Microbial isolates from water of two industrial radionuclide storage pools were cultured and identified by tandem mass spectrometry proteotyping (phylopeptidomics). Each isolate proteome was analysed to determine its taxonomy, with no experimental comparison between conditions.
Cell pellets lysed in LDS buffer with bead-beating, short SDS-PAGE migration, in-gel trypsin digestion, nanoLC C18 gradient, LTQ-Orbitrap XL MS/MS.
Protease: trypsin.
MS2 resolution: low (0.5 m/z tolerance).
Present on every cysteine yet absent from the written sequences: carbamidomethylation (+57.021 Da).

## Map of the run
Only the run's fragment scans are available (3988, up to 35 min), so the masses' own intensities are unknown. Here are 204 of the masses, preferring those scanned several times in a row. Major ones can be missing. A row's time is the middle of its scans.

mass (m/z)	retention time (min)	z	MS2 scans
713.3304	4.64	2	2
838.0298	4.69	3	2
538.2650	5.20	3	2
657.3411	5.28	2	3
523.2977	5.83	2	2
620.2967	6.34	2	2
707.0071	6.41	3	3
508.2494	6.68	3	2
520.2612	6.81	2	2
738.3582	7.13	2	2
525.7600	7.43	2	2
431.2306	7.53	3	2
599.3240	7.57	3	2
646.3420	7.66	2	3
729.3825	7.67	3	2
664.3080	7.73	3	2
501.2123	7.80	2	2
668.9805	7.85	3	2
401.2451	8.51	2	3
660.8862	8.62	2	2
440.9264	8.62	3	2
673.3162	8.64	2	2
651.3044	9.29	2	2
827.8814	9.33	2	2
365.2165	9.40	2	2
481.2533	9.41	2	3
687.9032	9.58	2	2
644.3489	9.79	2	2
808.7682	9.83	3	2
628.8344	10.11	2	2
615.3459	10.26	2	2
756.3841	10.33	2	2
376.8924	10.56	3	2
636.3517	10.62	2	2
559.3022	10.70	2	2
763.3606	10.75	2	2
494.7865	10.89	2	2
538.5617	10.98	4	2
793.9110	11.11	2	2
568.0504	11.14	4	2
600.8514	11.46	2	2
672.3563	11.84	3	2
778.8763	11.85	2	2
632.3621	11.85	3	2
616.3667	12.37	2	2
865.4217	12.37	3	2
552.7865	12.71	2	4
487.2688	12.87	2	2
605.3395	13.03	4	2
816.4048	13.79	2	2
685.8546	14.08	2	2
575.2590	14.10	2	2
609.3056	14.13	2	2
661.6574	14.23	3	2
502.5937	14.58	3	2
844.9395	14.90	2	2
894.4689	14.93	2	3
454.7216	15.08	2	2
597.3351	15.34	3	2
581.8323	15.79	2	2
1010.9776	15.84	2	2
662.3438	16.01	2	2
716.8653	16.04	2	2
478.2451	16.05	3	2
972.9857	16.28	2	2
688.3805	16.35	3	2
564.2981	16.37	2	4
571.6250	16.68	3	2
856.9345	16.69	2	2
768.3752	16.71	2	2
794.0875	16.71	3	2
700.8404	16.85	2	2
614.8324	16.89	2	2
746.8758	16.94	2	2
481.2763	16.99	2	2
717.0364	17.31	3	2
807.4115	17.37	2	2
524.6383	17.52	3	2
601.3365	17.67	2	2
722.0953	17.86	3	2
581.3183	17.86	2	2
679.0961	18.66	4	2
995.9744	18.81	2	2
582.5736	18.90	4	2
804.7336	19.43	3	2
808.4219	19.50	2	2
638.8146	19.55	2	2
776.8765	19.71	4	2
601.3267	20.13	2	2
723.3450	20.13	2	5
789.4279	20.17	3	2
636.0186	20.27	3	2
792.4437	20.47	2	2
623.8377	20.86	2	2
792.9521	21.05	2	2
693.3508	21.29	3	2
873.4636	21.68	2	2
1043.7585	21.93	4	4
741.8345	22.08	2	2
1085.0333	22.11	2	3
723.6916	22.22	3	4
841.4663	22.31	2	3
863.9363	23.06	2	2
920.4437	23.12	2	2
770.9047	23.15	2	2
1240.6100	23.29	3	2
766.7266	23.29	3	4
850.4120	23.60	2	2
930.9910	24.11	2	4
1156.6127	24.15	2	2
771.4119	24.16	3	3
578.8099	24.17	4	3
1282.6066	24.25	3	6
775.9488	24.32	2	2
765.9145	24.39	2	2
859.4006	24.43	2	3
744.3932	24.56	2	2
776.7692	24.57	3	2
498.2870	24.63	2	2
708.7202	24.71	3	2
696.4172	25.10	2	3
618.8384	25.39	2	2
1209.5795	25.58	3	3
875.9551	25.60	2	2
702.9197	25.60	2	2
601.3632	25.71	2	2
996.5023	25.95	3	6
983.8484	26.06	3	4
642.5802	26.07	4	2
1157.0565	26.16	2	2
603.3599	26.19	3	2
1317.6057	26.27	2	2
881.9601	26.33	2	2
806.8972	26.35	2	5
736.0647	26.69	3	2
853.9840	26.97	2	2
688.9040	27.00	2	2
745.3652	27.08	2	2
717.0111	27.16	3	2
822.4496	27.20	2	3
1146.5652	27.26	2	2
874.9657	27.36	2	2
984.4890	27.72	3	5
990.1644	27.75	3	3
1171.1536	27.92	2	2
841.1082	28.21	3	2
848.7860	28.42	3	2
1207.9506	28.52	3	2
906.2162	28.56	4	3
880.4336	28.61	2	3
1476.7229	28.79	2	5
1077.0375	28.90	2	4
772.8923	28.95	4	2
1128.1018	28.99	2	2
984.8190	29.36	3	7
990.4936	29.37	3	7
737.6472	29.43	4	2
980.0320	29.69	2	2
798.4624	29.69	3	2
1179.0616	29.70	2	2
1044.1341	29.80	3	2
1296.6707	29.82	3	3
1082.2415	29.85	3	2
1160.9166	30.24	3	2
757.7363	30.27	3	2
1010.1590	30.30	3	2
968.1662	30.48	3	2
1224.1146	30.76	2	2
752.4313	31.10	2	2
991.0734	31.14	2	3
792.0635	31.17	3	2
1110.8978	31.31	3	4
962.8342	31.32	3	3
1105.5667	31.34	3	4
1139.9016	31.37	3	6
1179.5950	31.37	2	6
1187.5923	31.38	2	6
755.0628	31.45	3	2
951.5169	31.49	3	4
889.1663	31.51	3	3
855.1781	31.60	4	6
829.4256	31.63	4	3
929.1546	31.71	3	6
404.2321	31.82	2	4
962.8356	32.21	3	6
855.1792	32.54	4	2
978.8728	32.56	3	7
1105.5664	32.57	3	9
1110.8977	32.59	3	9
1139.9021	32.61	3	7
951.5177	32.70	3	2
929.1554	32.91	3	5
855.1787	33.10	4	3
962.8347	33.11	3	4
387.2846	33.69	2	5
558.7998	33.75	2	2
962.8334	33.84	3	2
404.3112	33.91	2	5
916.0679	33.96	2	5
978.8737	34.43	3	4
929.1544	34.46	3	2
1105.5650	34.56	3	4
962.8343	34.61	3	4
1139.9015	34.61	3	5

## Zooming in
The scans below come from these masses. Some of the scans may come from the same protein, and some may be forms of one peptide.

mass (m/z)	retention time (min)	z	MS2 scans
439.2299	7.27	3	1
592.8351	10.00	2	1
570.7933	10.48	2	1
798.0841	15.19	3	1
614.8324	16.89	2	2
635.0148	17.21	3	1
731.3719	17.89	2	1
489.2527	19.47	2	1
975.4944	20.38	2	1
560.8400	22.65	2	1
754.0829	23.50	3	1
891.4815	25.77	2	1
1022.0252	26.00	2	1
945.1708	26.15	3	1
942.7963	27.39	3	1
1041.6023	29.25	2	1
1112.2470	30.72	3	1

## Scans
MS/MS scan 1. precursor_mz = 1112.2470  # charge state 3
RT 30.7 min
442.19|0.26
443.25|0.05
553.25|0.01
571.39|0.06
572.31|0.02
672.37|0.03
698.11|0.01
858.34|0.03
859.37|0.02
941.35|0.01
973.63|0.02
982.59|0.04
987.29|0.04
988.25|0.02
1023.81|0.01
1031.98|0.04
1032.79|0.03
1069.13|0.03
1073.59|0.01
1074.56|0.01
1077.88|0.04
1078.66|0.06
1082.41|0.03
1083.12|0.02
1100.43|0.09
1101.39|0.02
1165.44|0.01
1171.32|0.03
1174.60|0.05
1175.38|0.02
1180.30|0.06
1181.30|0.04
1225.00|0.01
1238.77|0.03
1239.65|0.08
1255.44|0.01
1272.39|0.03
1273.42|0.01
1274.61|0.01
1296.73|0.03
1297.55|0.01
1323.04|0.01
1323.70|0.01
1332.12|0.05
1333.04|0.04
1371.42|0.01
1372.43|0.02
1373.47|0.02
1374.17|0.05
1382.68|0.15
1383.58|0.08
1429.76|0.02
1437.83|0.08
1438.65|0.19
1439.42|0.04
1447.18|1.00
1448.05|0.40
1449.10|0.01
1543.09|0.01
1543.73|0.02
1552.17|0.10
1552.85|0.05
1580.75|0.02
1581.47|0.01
Explained peaks:
ion	m/z
y4	442.19
y6 +TE	672.37
y8 +DA	858.34
y9 +E	987.29
y10 +L	1100.43
y11 +A	1171.32
y12 +T	1272.39
y20^2	1077.88
b20^2	982.59
b21^2 +V	1031.98
b24^2 +TAL	1174.60
b26^2 +ED	1296.73
b27^2 +A	1332.12
b28^2 +T	1382.68
b29^2 +E	1447.18
b31^2 +PL	1552.17
y20-H2O^2	1069.13
b29-NH3^2 or b29-H2O^2	1438.65
y4 isotope	443.25
y8 isotope	859.37
y9 isotope	988.25
y10 isotope	1101.39
y12 isotope	1273.42
Sequence: AASAVAQVKDPAAPVSWNTVVTALEDATEPLGR, probability 0.99
From: oligopeptidase A (prlC, A0ABN9I2K1, Ralstonia pickettii)

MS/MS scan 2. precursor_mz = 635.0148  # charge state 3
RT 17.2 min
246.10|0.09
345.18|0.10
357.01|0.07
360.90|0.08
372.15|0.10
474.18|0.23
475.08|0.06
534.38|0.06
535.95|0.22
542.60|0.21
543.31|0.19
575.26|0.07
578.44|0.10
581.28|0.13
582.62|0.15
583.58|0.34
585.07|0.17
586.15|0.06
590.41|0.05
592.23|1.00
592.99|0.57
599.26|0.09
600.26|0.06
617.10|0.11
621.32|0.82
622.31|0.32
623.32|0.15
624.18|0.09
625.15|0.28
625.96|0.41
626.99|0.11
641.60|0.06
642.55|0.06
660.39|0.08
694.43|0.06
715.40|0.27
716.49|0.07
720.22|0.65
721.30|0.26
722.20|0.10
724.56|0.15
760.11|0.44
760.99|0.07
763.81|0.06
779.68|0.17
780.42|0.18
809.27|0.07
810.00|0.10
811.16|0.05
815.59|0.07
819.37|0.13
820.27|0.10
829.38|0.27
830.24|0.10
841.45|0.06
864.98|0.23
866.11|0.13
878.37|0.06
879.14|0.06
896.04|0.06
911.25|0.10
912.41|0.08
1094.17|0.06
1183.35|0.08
Explained peaks:
ion	m/z
y2 +AR	246.10
y3 +V	345.18
y4 +E	474.18
y5 +F	621.32
y6 +V	720.22
y6^2	360.90
y7 +V	819.37
y12^2	724.56
y13^2 +A	760.11
b6	585.07
b10^2	542.60
b11 +V	1183.35
b11^2	592.23
b14^2 +VFE	779.68
b15^2 +V	829.38
b16^2 +A	864.98
b11-H2O^2 or b11-NH3^2	583.58
b13^2 or y12-H2O^2	715.40
y4 isotope	475.08
b6 isotope	586.15
y5 isotope	622.31
y6 isotope	721.30
Sequence: ATLVAEKNEQVVFEVAR, probability 0.99
From: Large ribosomal subunit protein uL23 (rplW, B2UEL7, Ralstonia pickettii)

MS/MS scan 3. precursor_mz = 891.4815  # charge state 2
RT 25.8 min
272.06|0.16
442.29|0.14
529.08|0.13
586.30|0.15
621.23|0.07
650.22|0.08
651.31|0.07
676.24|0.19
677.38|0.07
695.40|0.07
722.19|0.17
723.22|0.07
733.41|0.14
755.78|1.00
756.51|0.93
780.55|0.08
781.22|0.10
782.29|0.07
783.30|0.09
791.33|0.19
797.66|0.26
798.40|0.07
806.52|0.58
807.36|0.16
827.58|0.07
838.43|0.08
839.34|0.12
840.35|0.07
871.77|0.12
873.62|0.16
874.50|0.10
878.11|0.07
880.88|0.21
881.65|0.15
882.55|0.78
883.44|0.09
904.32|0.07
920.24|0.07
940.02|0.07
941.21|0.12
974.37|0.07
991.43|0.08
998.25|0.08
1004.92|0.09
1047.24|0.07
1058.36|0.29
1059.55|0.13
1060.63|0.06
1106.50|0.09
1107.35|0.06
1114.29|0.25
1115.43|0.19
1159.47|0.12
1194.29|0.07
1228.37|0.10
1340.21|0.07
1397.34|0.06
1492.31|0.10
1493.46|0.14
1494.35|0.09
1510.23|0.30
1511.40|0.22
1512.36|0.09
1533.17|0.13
Explained peaks:
ion	m/z
y4	442.29
y5 +S	529.08
y6 +F	676.24
y7 +D	791.33
y8 +L	904.32
y14^2	755.78
y15^2 +T	806.52
b10	991.43
b11 +D	1106.50
b7-H2O	650.22
b10-NH3	974.37
y2 or b3	272.06
prec-H2O^2	882.55
y6 isotope	677.38
b11 isotope	1107.35
Sequence: VATPANNPLLDFSGLPR, probability 0.99
From: oligopeptidase A (prlC, A0ABN9I2K1, Ralstonia pickettii)

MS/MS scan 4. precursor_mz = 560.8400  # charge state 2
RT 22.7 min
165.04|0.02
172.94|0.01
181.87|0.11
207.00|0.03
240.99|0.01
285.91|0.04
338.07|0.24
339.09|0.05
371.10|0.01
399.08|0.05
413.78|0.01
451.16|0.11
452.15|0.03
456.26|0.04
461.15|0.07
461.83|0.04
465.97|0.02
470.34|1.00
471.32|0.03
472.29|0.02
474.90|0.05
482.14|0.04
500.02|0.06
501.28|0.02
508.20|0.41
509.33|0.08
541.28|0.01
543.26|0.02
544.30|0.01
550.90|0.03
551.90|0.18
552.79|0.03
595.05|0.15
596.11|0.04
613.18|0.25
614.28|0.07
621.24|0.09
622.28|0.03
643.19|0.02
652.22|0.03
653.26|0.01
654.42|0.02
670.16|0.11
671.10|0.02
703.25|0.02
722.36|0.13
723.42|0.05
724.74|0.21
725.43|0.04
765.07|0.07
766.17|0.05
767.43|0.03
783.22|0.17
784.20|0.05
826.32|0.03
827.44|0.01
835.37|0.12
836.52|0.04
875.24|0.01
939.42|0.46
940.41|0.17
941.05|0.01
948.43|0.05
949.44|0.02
Explained peaks:
ion	m/z
y1 +Y	181.87
y2 +R	338.07
y3 +I	451.16
y4 +G	508.20
y5 +L	621.24
y6 +T	722.36
y7 +L	835.37
y8 +I	948.43
b3 +TAI	285.91
b4 +L	399.08
b5 +T	500.02
b6 +L	613.18
b7 +G	670.16
b8 +I	783.22
b9 +R	939.42
b9^2	470.34
b5-H2O	482.14
b6-H2O	595.05
b7-H2O	652.22
prec-H2O^2	551.90
y3 isotope	452.15
y4 isotope	509.33
b6-H2O isotope	596.11
b6 isotope	614.28
y5 isotope	622.28
b7-H2O isotope	653.26
b7 isotope	671.10
y6 isotope	723.42
b8 isotope	784.20
y7 isotope	836.52
b9 isotope	940.41
y8 isotope	949.44
Sequence: TAILTLGIRY, probability 0.99
From: TonB-dependent receptor BfrD (bfrD, A0ABM9IQM6, Ralstonia pickettii)

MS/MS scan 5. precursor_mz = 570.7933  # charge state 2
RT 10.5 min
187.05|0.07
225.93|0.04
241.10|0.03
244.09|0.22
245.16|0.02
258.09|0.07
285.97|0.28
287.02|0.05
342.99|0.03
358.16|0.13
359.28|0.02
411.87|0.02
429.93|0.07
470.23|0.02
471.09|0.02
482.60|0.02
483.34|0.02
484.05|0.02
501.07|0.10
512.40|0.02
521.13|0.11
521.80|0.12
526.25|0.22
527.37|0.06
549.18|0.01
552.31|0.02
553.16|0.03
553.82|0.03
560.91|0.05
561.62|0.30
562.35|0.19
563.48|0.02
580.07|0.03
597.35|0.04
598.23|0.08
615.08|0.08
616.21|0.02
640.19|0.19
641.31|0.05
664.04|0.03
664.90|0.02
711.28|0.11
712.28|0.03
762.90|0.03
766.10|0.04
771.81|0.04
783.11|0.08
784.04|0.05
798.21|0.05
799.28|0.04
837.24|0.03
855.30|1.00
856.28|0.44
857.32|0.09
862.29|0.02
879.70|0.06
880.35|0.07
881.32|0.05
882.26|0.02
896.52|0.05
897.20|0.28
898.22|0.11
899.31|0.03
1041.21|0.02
Explained peaks:
ion	m/z
y2 +PK	244.09
y3 +N	358.16
y5 +PA	526.25
y6 +N	640.19
y7 +A	711.28
y8 +S	798.21
y9 +G	855.30
y10^2 +W	521.13
b2 +VW	285.97
b3 +G	342.99
b4 +S	429.93
b5 +A	501.07
b6 +N	615.08
b8 +PA	783.11
b9 +N	897.20
y2-H2O	225.93
y9-H2O	837.24
b6-NH3	598.23
b8-NH3	766.10
b9-NH3	880.35
a2	258.09
prec-H2O^2	561.62
y3 isotope	359.28
y5 isotope	527.37
b6 isotope	616.21
y6 isotope	641.31
b8 isotope	784.04
y9 isotope	856.28
b9-NH3 isotope	881.32
b9 isotope	898.22
Sequence: VWGSANPANPK, probability 0.99
From: TonB-dependent receptor BfrD (bfrD, A0ABM9IQM6, Ralstonia pickettii)

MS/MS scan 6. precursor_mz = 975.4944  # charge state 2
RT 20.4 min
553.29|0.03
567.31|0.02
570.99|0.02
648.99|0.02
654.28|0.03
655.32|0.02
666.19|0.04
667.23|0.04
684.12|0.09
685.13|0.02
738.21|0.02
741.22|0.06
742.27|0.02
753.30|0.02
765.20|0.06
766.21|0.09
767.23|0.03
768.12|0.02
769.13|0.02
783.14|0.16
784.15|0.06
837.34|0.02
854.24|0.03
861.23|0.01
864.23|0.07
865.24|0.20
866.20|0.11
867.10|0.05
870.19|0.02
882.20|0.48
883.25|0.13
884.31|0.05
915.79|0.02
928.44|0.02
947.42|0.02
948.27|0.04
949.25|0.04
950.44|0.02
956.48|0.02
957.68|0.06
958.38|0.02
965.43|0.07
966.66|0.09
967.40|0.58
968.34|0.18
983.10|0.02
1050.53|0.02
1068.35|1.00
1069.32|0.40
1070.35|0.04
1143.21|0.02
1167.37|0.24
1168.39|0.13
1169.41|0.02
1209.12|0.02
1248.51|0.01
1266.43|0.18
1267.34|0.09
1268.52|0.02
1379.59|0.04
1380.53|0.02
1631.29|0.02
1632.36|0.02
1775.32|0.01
Explained peaks:
ion	m/z
y5	567.31
y6 +S	654.28
y7 +S	741.22
y8 +E	870.19
y9 +P	967.40
y10 +T	1068.35
y11 +V	1167.37
y12 +V	1266.43
y13 +I	1379.59
b6	684.12
b7 +V	783.14
b8 +V	882.20
b6-H2O	666.19
b7-H2O	765.20
b7-NH3	766.21
b8-H2O	864.23
b8-NH3	865.24
b9-H2O	965.43
a8	854.24
prec-H2O^2	966.66
y6 isotope	655.32
b6 isotope	685.13
y7 isotope	742.27
b7-NH3 isotope	767.23
b7 isotope	784.15
b8-NH3 isotope	866.20
b8 isotope	883.25
y9 isotope	968.34
y10 isotope	1069.32
y11 isotope	1168.39
y12 isotope	1267.34
y13 isotope	1380.53
Sequence: EVVNEIVVTPESSTFGSR, probability 0.99
From: BON domain-containing protein (GJQ57_19100, A0A7X2HR92, Ralstonia pickettii)

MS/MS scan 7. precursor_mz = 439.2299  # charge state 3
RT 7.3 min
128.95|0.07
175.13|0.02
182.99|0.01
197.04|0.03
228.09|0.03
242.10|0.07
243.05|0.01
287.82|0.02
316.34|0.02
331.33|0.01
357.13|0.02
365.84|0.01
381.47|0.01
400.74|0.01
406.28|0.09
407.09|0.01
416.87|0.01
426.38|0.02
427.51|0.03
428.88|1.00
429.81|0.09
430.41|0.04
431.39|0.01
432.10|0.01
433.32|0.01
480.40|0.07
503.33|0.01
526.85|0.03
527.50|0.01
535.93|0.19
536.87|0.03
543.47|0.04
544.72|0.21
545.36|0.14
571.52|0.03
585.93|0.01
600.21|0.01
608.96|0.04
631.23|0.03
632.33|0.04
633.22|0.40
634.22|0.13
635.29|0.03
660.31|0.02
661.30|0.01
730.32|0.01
Explained peaks:
ion	m/z
y5	631.23
y5^2	316.34
y9^2	480.40
y10^2 +E	544.72
y11^2 +K	608.96
y11^3	406.28
b2 +VK	228.09
b11^2	571.52
y10-H2O^2	535.93
Sequence: VKETGAVGHFDR, probability 0.99
From: Malate synthase (aceB, A0A9Q3QKT2, Ralstonia pickettii)

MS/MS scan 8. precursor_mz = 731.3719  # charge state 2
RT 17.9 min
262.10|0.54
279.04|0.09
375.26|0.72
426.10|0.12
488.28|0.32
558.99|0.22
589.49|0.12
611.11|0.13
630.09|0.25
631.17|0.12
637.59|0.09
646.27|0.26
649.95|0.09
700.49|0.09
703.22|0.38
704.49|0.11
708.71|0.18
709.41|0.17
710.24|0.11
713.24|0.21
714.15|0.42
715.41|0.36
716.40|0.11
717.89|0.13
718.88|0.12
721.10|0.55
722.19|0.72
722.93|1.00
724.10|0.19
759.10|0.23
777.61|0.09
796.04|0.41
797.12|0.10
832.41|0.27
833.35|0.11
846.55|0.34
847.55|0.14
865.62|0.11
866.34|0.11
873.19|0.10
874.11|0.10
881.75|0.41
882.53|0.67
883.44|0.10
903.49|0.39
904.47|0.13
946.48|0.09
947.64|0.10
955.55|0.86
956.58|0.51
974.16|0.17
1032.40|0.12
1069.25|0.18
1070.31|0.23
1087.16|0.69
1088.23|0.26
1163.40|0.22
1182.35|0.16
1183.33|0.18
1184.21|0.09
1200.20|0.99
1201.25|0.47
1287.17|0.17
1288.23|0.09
Explained peaks:
ion	m/z
y2 +SR	262.10
y3 +I	375.26
y4 +L	488.28
y5 +T	589.49
y6 +N	703.22
y7 +E	832.41
y8 +A	903.49
y9 +E	1032.40
y10 +M	1163.40
y11^2 +Q	646.27
b5	558.99
b6 +A	630.09
b7 +E	759.10
b8 +N	873.19
b9 +T	974.16
b10 +L	1087.16
b10-H2O	1069.25
b10-NH3	1070.31
b11-H2O	1182.35
prec-H2O^2	722.19
b6 isotope	631.17
y7 isotope	833.35
y8 isotope	904.47
b10 isotope	1088.23
Sequence: GLQMEAENTLISR, probability 0.99
From: BON domain-containing protein (GJQ57_19100, A0A7X2HR92, Ralstonia pickettii)

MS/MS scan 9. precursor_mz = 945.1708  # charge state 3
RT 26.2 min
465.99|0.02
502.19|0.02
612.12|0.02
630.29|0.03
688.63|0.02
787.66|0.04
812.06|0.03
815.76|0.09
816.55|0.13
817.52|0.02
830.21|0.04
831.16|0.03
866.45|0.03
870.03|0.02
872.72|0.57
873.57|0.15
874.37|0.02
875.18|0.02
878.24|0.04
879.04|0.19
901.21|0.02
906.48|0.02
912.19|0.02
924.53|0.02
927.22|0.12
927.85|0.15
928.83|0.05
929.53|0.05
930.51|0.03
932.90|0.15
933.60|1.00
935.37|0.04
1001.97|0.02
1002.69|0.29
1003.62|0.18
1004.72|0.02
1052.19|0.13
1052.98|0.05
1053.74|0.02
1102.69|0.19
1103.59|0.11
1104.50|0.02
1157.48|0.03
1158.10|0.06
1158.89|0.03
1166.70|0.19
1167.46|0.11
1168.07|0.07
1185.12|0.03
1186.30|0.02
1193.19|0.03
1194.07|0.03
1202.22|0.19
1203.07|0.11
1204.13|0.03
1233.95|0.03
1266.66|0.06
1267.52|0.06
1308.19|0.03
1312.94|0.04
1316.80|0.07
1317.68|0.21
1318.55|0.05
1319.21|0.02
Explained peaks:
ion	m/z
y15^2	787.66
y16^2 +G	815.76
y17^2 +L	872.72
y19^2 +FL	1002.69
y20^2 +V	1052.19
y21^2 +T	1102.69
y22^2 +Q	1166.70
y23^2 +A	1202.22
y24^2 +E	1266.66
y25^2 +T	1317.68
b5	502.19
b6 +Q	630.29
Sequence: VTTEAQTVFLLGVVTEAEGNKATEAVR, probability 0.90
From: BON domain-containing protein (GJQ57_19100, A0A7X2HR92, Ralstonia pickettii)

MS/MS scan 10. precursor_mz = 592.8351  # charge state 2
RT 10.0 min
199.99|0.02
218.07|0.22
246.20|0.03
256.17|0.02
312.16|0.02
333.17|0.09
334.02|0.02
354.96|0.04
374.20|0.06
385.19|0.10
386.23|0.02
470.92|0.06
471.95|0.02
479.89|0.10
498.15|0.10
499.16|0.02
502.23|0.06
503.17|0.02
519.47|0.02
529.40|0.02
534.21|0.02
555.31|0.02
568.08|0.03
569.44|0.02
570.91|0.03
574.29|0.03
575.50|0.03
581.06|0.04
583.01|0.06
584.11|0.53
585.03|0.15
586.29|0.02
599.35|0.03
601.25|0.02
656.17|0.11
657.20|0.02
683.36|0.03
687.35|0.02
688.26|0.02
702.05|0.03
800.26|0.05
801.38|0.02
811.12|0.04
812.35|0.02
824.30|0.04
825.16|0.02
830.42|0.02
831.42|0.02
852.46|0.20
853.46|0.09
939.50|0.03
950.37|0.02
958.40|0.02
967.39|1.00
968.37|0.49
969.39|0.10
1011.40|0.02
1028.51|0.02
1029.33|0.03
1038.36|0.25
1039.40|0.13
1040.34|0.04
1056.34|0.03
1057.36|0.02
Explained peaks:
ion	m/z
y2 +AK	218.07
y3 +D	333.17
y8	800.26
y10 +VE	1028.51
b3 +RVE	385.19
b4 +I	498.15
b5 +T	599.35
b6 +G	656.17
b8 +PV	852.46
b9 +D	967.39
b10 +A	1038.36
y2-H2O	199.99
y6-H2O	568.08
b9-NH3	950.37
a9	939.50
prec-H2O^2	584.11
b3 isotope	386.23
b4 isotope	499.16
b6 isotope	657.20
y8 isotope	801.38
b8 isotope	853.46
b9 isotope	968.37
b10 isotope	1039.40
Sequence: RVEITGPVDAK, probability 0.99
From: Malate synthase (aceB, A0A9Q3QKT2, Ralstonia pickettii)

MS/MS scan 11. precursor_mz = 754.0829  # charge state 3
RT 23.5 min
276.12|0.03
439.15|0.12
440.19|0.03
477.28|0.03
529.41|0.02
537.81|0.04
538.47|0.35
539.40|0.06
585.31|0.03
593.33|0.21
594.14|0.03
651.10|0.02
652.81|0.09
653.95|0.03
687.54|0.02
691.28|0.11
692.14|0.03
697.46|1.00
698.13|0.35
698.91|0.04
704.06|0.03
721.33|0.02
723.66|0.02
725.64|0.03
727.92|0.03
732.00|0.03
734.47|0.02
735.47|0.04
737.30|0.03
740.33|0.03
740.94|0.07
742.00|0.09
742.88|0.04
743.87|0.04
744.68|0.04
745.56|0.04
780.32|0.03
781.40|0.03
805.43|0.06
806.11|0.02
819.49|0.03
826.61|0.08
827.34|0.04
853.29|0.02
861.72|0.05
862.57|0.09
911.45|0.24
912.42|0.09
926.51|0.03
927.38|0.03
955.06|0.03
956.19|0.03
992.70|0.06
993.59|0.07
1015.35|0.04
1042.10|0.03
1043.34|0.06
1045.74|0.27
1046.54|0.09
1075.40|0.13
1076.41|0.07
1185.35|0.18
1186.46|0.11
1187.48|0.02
Explained peaks:
ion	m/z
y2 +TR	276.12
y3 +Y	439.15
y6 +EIV	780.32
y9 +PVV	1075.40
y15^2	862.57
y19^2	1045.74
y19^3	697.46
b12	1185.35
b12^2	593.33
b14^2 +PV	691.28
b15^2 +V	740.94
b16^2 +E	805.43
b18^2 +IV	911.45
y9^2 or y4	538.47
y9 isotope	1076.41
b12 isotope	1186.46
Sequence: GIPVGIHPEEGVPVVEIVYTR, probability 0.99
From: DNA topoisomerase 4 subunit B (parE, A0A2N4TXH0, Ralstonia pickettii)

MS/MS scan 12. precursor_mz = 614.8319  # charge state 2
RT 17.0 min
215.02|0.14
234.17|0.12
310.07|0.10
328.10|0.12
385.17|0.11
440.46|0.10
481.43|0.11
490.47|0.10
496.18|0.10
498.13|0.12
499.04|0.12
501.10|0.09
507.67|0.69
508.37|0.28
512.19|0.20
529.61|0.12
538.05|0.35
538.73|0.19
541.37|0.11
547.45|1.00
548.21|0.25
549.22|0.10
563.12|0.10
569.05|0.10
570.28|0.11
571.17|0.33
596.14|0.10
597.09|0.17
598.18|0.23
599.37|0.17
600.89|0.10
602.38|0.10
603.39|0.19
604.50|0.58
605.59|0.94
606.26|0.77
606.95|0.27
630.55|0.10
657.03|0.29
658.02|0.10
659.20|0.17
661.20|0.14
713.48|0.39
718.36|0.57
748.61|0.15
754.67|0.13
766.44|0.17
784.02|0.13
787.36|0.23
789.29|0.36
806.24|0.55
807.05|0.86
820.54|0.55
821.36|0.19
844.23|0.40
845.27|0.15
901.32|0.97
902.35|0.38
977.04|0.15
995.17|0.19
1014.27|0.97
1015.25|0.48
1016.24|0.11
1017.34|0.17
Explained peaks:
ion	m/z
y2 +SK	234.17
y4 +YV	496.18
y5 +Y	659.20
y7 +GA	787.36
y8 +G	844.23
y9 +G	901.32
y10 +L	1014.27
y10^2	507.67
b2 +LT	215.02
b3 +L	328.10
b4 +G	385.17
b6 +GG	499.04
b7 +A	570.28
b3-H2O	310.07
prec-H2O^2	605.59
y8 isotope	845.27
y9 isotope	902.35
y10 isotope	1015.25
Sequence: LTLGGGAYYVSK, probability 0.99
From: TonB-dependent receptor BfrD (bfrD, A0ABM9IQM6, Ralstonia pickettii)

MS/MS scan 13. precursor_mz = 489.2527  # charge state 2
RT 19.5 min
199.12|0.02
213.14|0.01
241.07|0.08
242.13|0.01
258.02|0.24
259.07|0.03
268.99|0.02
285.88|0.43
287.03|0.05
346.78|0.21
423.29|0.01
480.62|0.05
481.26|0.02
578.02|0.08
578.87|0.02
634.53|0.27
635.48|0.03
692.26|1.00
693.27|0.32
Explained peaks:
ion	m/z
y5	692.26
y5^2	346.78
b2 +WV	285.88
a2	258.02
y5 isotope	693.27
Sequence: WVPAYWR, probability 0.60 or something else, probability 0.40
From: TonB-dependent receptor BfrD (bfrD, A0ABM9IQM6, Ralstonia pickettii), if the peptide is right

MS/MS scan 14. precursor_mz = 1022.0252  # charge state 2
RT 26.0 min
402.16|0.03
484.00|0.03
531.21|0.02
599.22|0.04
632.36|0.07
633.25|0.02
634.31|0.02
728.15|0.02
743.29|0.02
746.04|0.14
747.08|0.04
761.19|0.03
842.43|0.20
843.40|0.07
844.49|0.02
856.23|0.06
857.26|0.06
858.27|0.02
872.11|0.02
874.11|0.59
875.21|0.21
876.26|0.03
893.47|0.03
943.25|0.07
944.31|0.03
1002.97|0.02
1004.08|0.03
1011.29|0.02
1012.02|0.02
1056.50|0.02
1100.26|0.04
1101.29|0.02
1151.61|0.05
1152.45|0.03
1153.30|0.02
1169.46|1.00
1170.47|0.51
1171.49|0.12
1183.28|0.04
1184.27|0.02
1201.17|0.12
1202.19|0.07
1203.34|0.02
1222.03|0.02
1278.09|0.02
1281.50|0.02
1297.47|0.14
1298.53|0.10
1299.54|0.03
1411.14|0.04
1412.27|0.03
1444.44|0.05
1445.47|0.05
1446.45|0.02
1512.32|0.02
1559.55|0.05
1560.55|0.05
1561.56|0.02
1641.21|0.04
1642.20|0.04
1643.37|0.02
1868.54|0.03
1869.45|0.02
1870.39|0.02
Explained peaks:
ion	m/z
y4	402.16
y5 +E	531.21
y6 +T	632.36
y8 +PI	842.43
y11 +PET	1169.46
y12 +Q	1297.47
y13 +F	1444.44
y14 +D	1559.55
y16^2 +LL	893.47
b5	484.00
b6 +D	599.22
b7 +F	746.04
b8 +Q	874.11
b10 +PE	1100.26
b11 +T	1201.17
b18	1868.54
b8-H2O	856.23
b11-H2O	1183.28
b12-NH3	1281.50
y6 isotope	633.25
b7 isotope	747.08
y8 isotope	843.40
b8 isotope	875.21
b10 isotope	1101.29
y11 isotope	1170.47
b11 isotope	1202.19
y13 isotope	1445.47
y14 isotope	1560.55
b18 isotope	1869.45
Sequence: AADLLDFQPETPITEGGLR, probability 0.99
From: Malate synthase (aceB, A0A9Q3QKT2, Ralstonia pickettii)

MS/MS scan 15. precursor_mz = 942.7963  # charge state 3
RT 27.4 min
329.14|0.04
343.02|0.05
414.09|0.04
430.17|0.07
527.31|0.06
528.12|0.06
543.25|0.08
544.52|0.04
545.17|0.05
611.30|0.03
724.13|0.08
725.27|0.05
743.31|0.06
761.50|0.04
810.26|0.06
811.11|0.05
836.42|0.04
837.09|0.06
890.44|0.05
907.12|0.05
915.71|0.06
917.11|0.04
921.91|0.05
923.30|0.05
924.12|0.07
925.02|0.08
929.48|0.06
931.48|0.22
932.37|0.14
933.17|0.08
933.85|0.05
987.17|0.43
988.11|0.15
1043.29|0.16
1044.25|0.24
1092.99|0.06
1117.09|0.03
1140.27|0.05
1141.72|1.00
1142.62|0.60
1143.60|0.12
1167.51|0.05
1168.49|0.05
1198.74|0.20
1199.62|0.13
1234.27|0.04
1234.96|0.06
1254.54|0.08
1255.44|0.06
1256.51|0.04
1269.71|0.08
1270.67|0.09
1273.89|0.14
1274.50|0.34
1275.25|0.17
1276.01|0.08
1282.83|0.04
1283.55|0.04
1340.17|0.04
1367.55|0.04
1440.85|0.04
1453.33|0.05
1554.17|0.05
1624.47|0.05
Explained peaks:
ion	m/z
y16^2	987.17
y17^2 +L	1043.29
y18^2 +V	1092.99
y19^2 +P	1141.72
y20^2 +N	1198.74
y21^2 +A	1234.27
y22^2 +A	1269.71
b5	545.17
b3-NH3	343.02
b4-NH3	414.09
b5-H2O	527.31
b5-NH3	528.12
b8-H2O	836.42
b22-H2O^2 or b22-NH3^2	1274.50
Sequence: QCAANPVLSPCIFEYVYLARPDSR, probability 0.90
From: Amidophosphoribosyltransferase (purF, A0A1C0XKZ1, Ralstonia pickettii)

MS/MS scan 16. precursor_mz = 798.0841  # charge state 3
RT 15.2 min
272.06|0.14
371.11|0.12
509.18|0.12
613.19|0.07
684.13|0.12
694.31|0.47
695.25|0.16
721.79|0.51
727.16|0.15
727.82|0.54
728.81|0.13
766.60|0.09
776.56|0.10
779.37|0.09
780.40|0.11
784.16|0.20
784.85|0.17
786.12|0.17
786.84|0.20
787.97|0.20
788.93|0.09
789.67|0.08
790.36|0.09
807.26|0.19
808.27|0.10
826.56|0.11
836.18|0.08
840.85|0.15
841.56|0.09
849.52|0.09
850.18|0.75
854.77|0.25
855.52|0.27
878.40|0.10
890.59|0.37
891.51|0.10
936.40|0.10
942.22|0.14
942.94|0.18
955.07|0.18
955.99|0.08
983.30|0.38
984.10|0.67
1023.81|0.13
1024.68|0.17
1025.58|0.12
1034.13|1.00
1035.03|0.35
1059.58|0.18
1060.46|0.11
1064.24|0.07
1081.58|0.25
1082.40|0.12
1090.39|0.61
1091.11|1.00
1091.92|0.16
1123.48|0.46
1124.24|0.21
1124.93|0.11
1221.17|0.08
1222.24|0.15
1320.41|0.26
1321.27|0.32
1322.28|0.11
Explained peaks:
ion	m/z
y4	509.18
y6 +GQ	694.31
y7 +I	807.26
y8 +E	936.40
y9 +Q	1064.24
y14^2	826.56
y16^2 +AG	890.59
y17^2 +E	955.07
y18^2 +G	983.30
y19^2 +T	1034.13
y20^2 +L	1090.39
y20^3	727.82
b6	613.19
b16^2	850.18
b17^2 +G	878.40
b18^2 +Q	942.94
b20^2 +YA	1059.58
b21^2 +Q	1123.48
y7-NH3	790.36
b11-H2O or y20-H2O^2	1081.58
y6 isotope	695.25
y7 isotope	808.27
Sequence: VLLTGEAGTEQTKQEIGQYAQK, probability 0.99
From: BON domain-containing protein (GJQ57_19100, A0A7X2HR92, Ralstonia pickettii)

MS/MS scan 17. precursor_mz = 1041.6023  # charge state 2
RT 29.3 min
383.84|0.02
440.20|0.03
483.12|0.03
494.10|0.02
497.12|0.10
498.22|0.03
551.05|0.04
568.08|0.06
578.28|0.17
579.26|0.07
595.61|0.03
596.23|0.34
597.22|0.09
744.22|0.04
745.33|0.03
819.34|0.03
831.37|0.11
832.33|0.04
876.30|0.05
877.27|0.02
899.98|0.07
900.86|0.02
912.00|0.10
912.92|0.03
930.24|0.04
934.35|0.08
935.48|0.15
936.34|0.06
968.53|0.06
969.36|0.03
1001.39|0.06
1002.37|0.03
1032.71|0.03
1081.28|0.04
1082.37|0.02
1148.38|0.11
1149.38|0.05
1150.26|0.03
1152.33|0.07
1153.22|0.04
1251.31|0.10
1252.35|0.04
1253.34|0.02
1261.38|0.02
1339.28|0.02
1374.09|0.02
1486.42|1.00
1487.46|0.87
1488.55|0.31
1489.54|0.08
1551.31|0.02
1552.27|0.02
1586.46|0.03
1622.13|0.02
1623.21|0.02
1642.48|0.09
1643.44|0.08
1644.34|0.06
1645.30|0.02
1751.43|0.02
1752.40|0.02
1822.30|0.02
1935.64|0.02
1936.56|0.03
Explained peaks:
ion	m/z
y7	744.22
y8 +S	831.37
y9 +V	930.24
y10 +A	1001.39
y11 +F	1148.38
y12 +I	1261.38
y14 +PQ	1486.42
y16 +GV	1642.48
y18^2 +GV	899.98
y19^2 +A	935.48
b5	440.20
b6 +G	497.12
b7 +V	596.23
b10 +PQI	934.35
b11 +F	1081.28
b12 +A	1152.33
b13 +V	1251.31
b7-H2O	578.28
a7	568.08
b6 isotope	498.22
b7-H2O isotope	579.26
b7 isotope	597.22
y7 isotope	745.33
y8 isotope	832.33
y10 isotope	1002.37
b11 isotope	1082.37
y11 isotope	1149.38
b12 isotope	1153.22
b13 isotope	1252.35
y14 isotope	1487.46
y16 isotope	1643.44
Sequence: IVAGVGVPQIFAVSNVAEALK, probability 0.99
From: Inosine-5'-monophosphate dehydrogenase (guaB, A0A7X2LDL8, Ralstonia pickettii)

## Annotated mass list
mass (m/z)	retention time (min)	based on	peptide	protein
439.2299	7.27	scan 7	VKETGAVGHFDR	aceB
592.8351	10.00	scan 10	RVEITGPVDAK	aceB
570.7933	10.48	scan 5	VWGSANPANPK	bfrD
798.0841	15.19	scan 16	VLLTGEAGTEQTKQEIGQYAQK	BON domain-containing protein (A0A7X2HR92)
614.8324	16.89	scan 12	LTLGGGAYYVSK	bfrD
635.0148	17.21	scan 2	ATLVAEKNEQVVFEVAR	rplW
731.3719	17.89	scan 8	GLQMEAENTLISR	BON domain-containing protein (A0A7X2HR92)
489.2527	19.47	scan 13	WVPAYWR (uncertain)	bfrD, if the peptide is right
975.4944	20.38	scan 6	EVVNEIVVTPESSTFGSR	BON domain-containing protein (A0A7X2HR92)
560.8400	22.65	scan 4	TAILTLGIRY	bfrD
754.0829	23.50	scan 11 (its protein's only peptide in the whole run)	GIPVGIHPEEGVPVVEIVYTR	parE (rests on one peptide)
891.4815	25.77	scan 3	VATPANNPLLDFSGLPR	prlC
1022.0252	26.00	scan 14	AADLLDFQPETPITEGGLR	aceB
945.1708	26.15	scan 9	VTTEAQTVFLLGVVTEAEGNKATEAVR	BON domain-containing protein (A0A7X2HR92)
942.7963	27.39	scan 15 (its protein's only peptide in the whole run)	QCAANPVLSPCIFEYVYLARPDSR	purF (rests on one peptide)
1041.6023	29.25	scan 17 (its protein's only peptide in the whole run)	IVAGVGVPQIFAVSNVAEALK	guaB (rests on one peptide)
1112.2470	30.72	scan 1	AASAVAQVKDPAAPVSWNTVVTALEDATEPLGR	prlC

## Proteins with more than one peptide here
- Scans 1 and 3: 2 peptides of oligopeptidase A (prlC, A0ABN9I2K1, Ralstonia pickettii). These scans cover residues 8-24 and 44-76 of its 704 residues.
- Scans 4, 5 and 12: 3 peptides of TonB-dependent receptor BfrD (bfrD, A0ABM9IQM6, Ralstonia pickettii). These scans cover residues 677-699 and 750-759 of its 759 residues. Scan 13 may belong here too.
- Scans 6, 8, 9 and 16: 4 peptides of BON domain-containing protein (GJQ57_19100, A0A7X2HR92, Ralstonia pickettii). These scans cover residues 64-76, 92-113, 119-136 and 163-189 of its 272 residues.
- Scans 7, 10 and 14: 3 peptides of Malate synthase (aceB, A0A9Q3QKT2, Ralstonia pickettii). These scans cover residues 89-99, 399-417 and 489-500 of its 526 residues.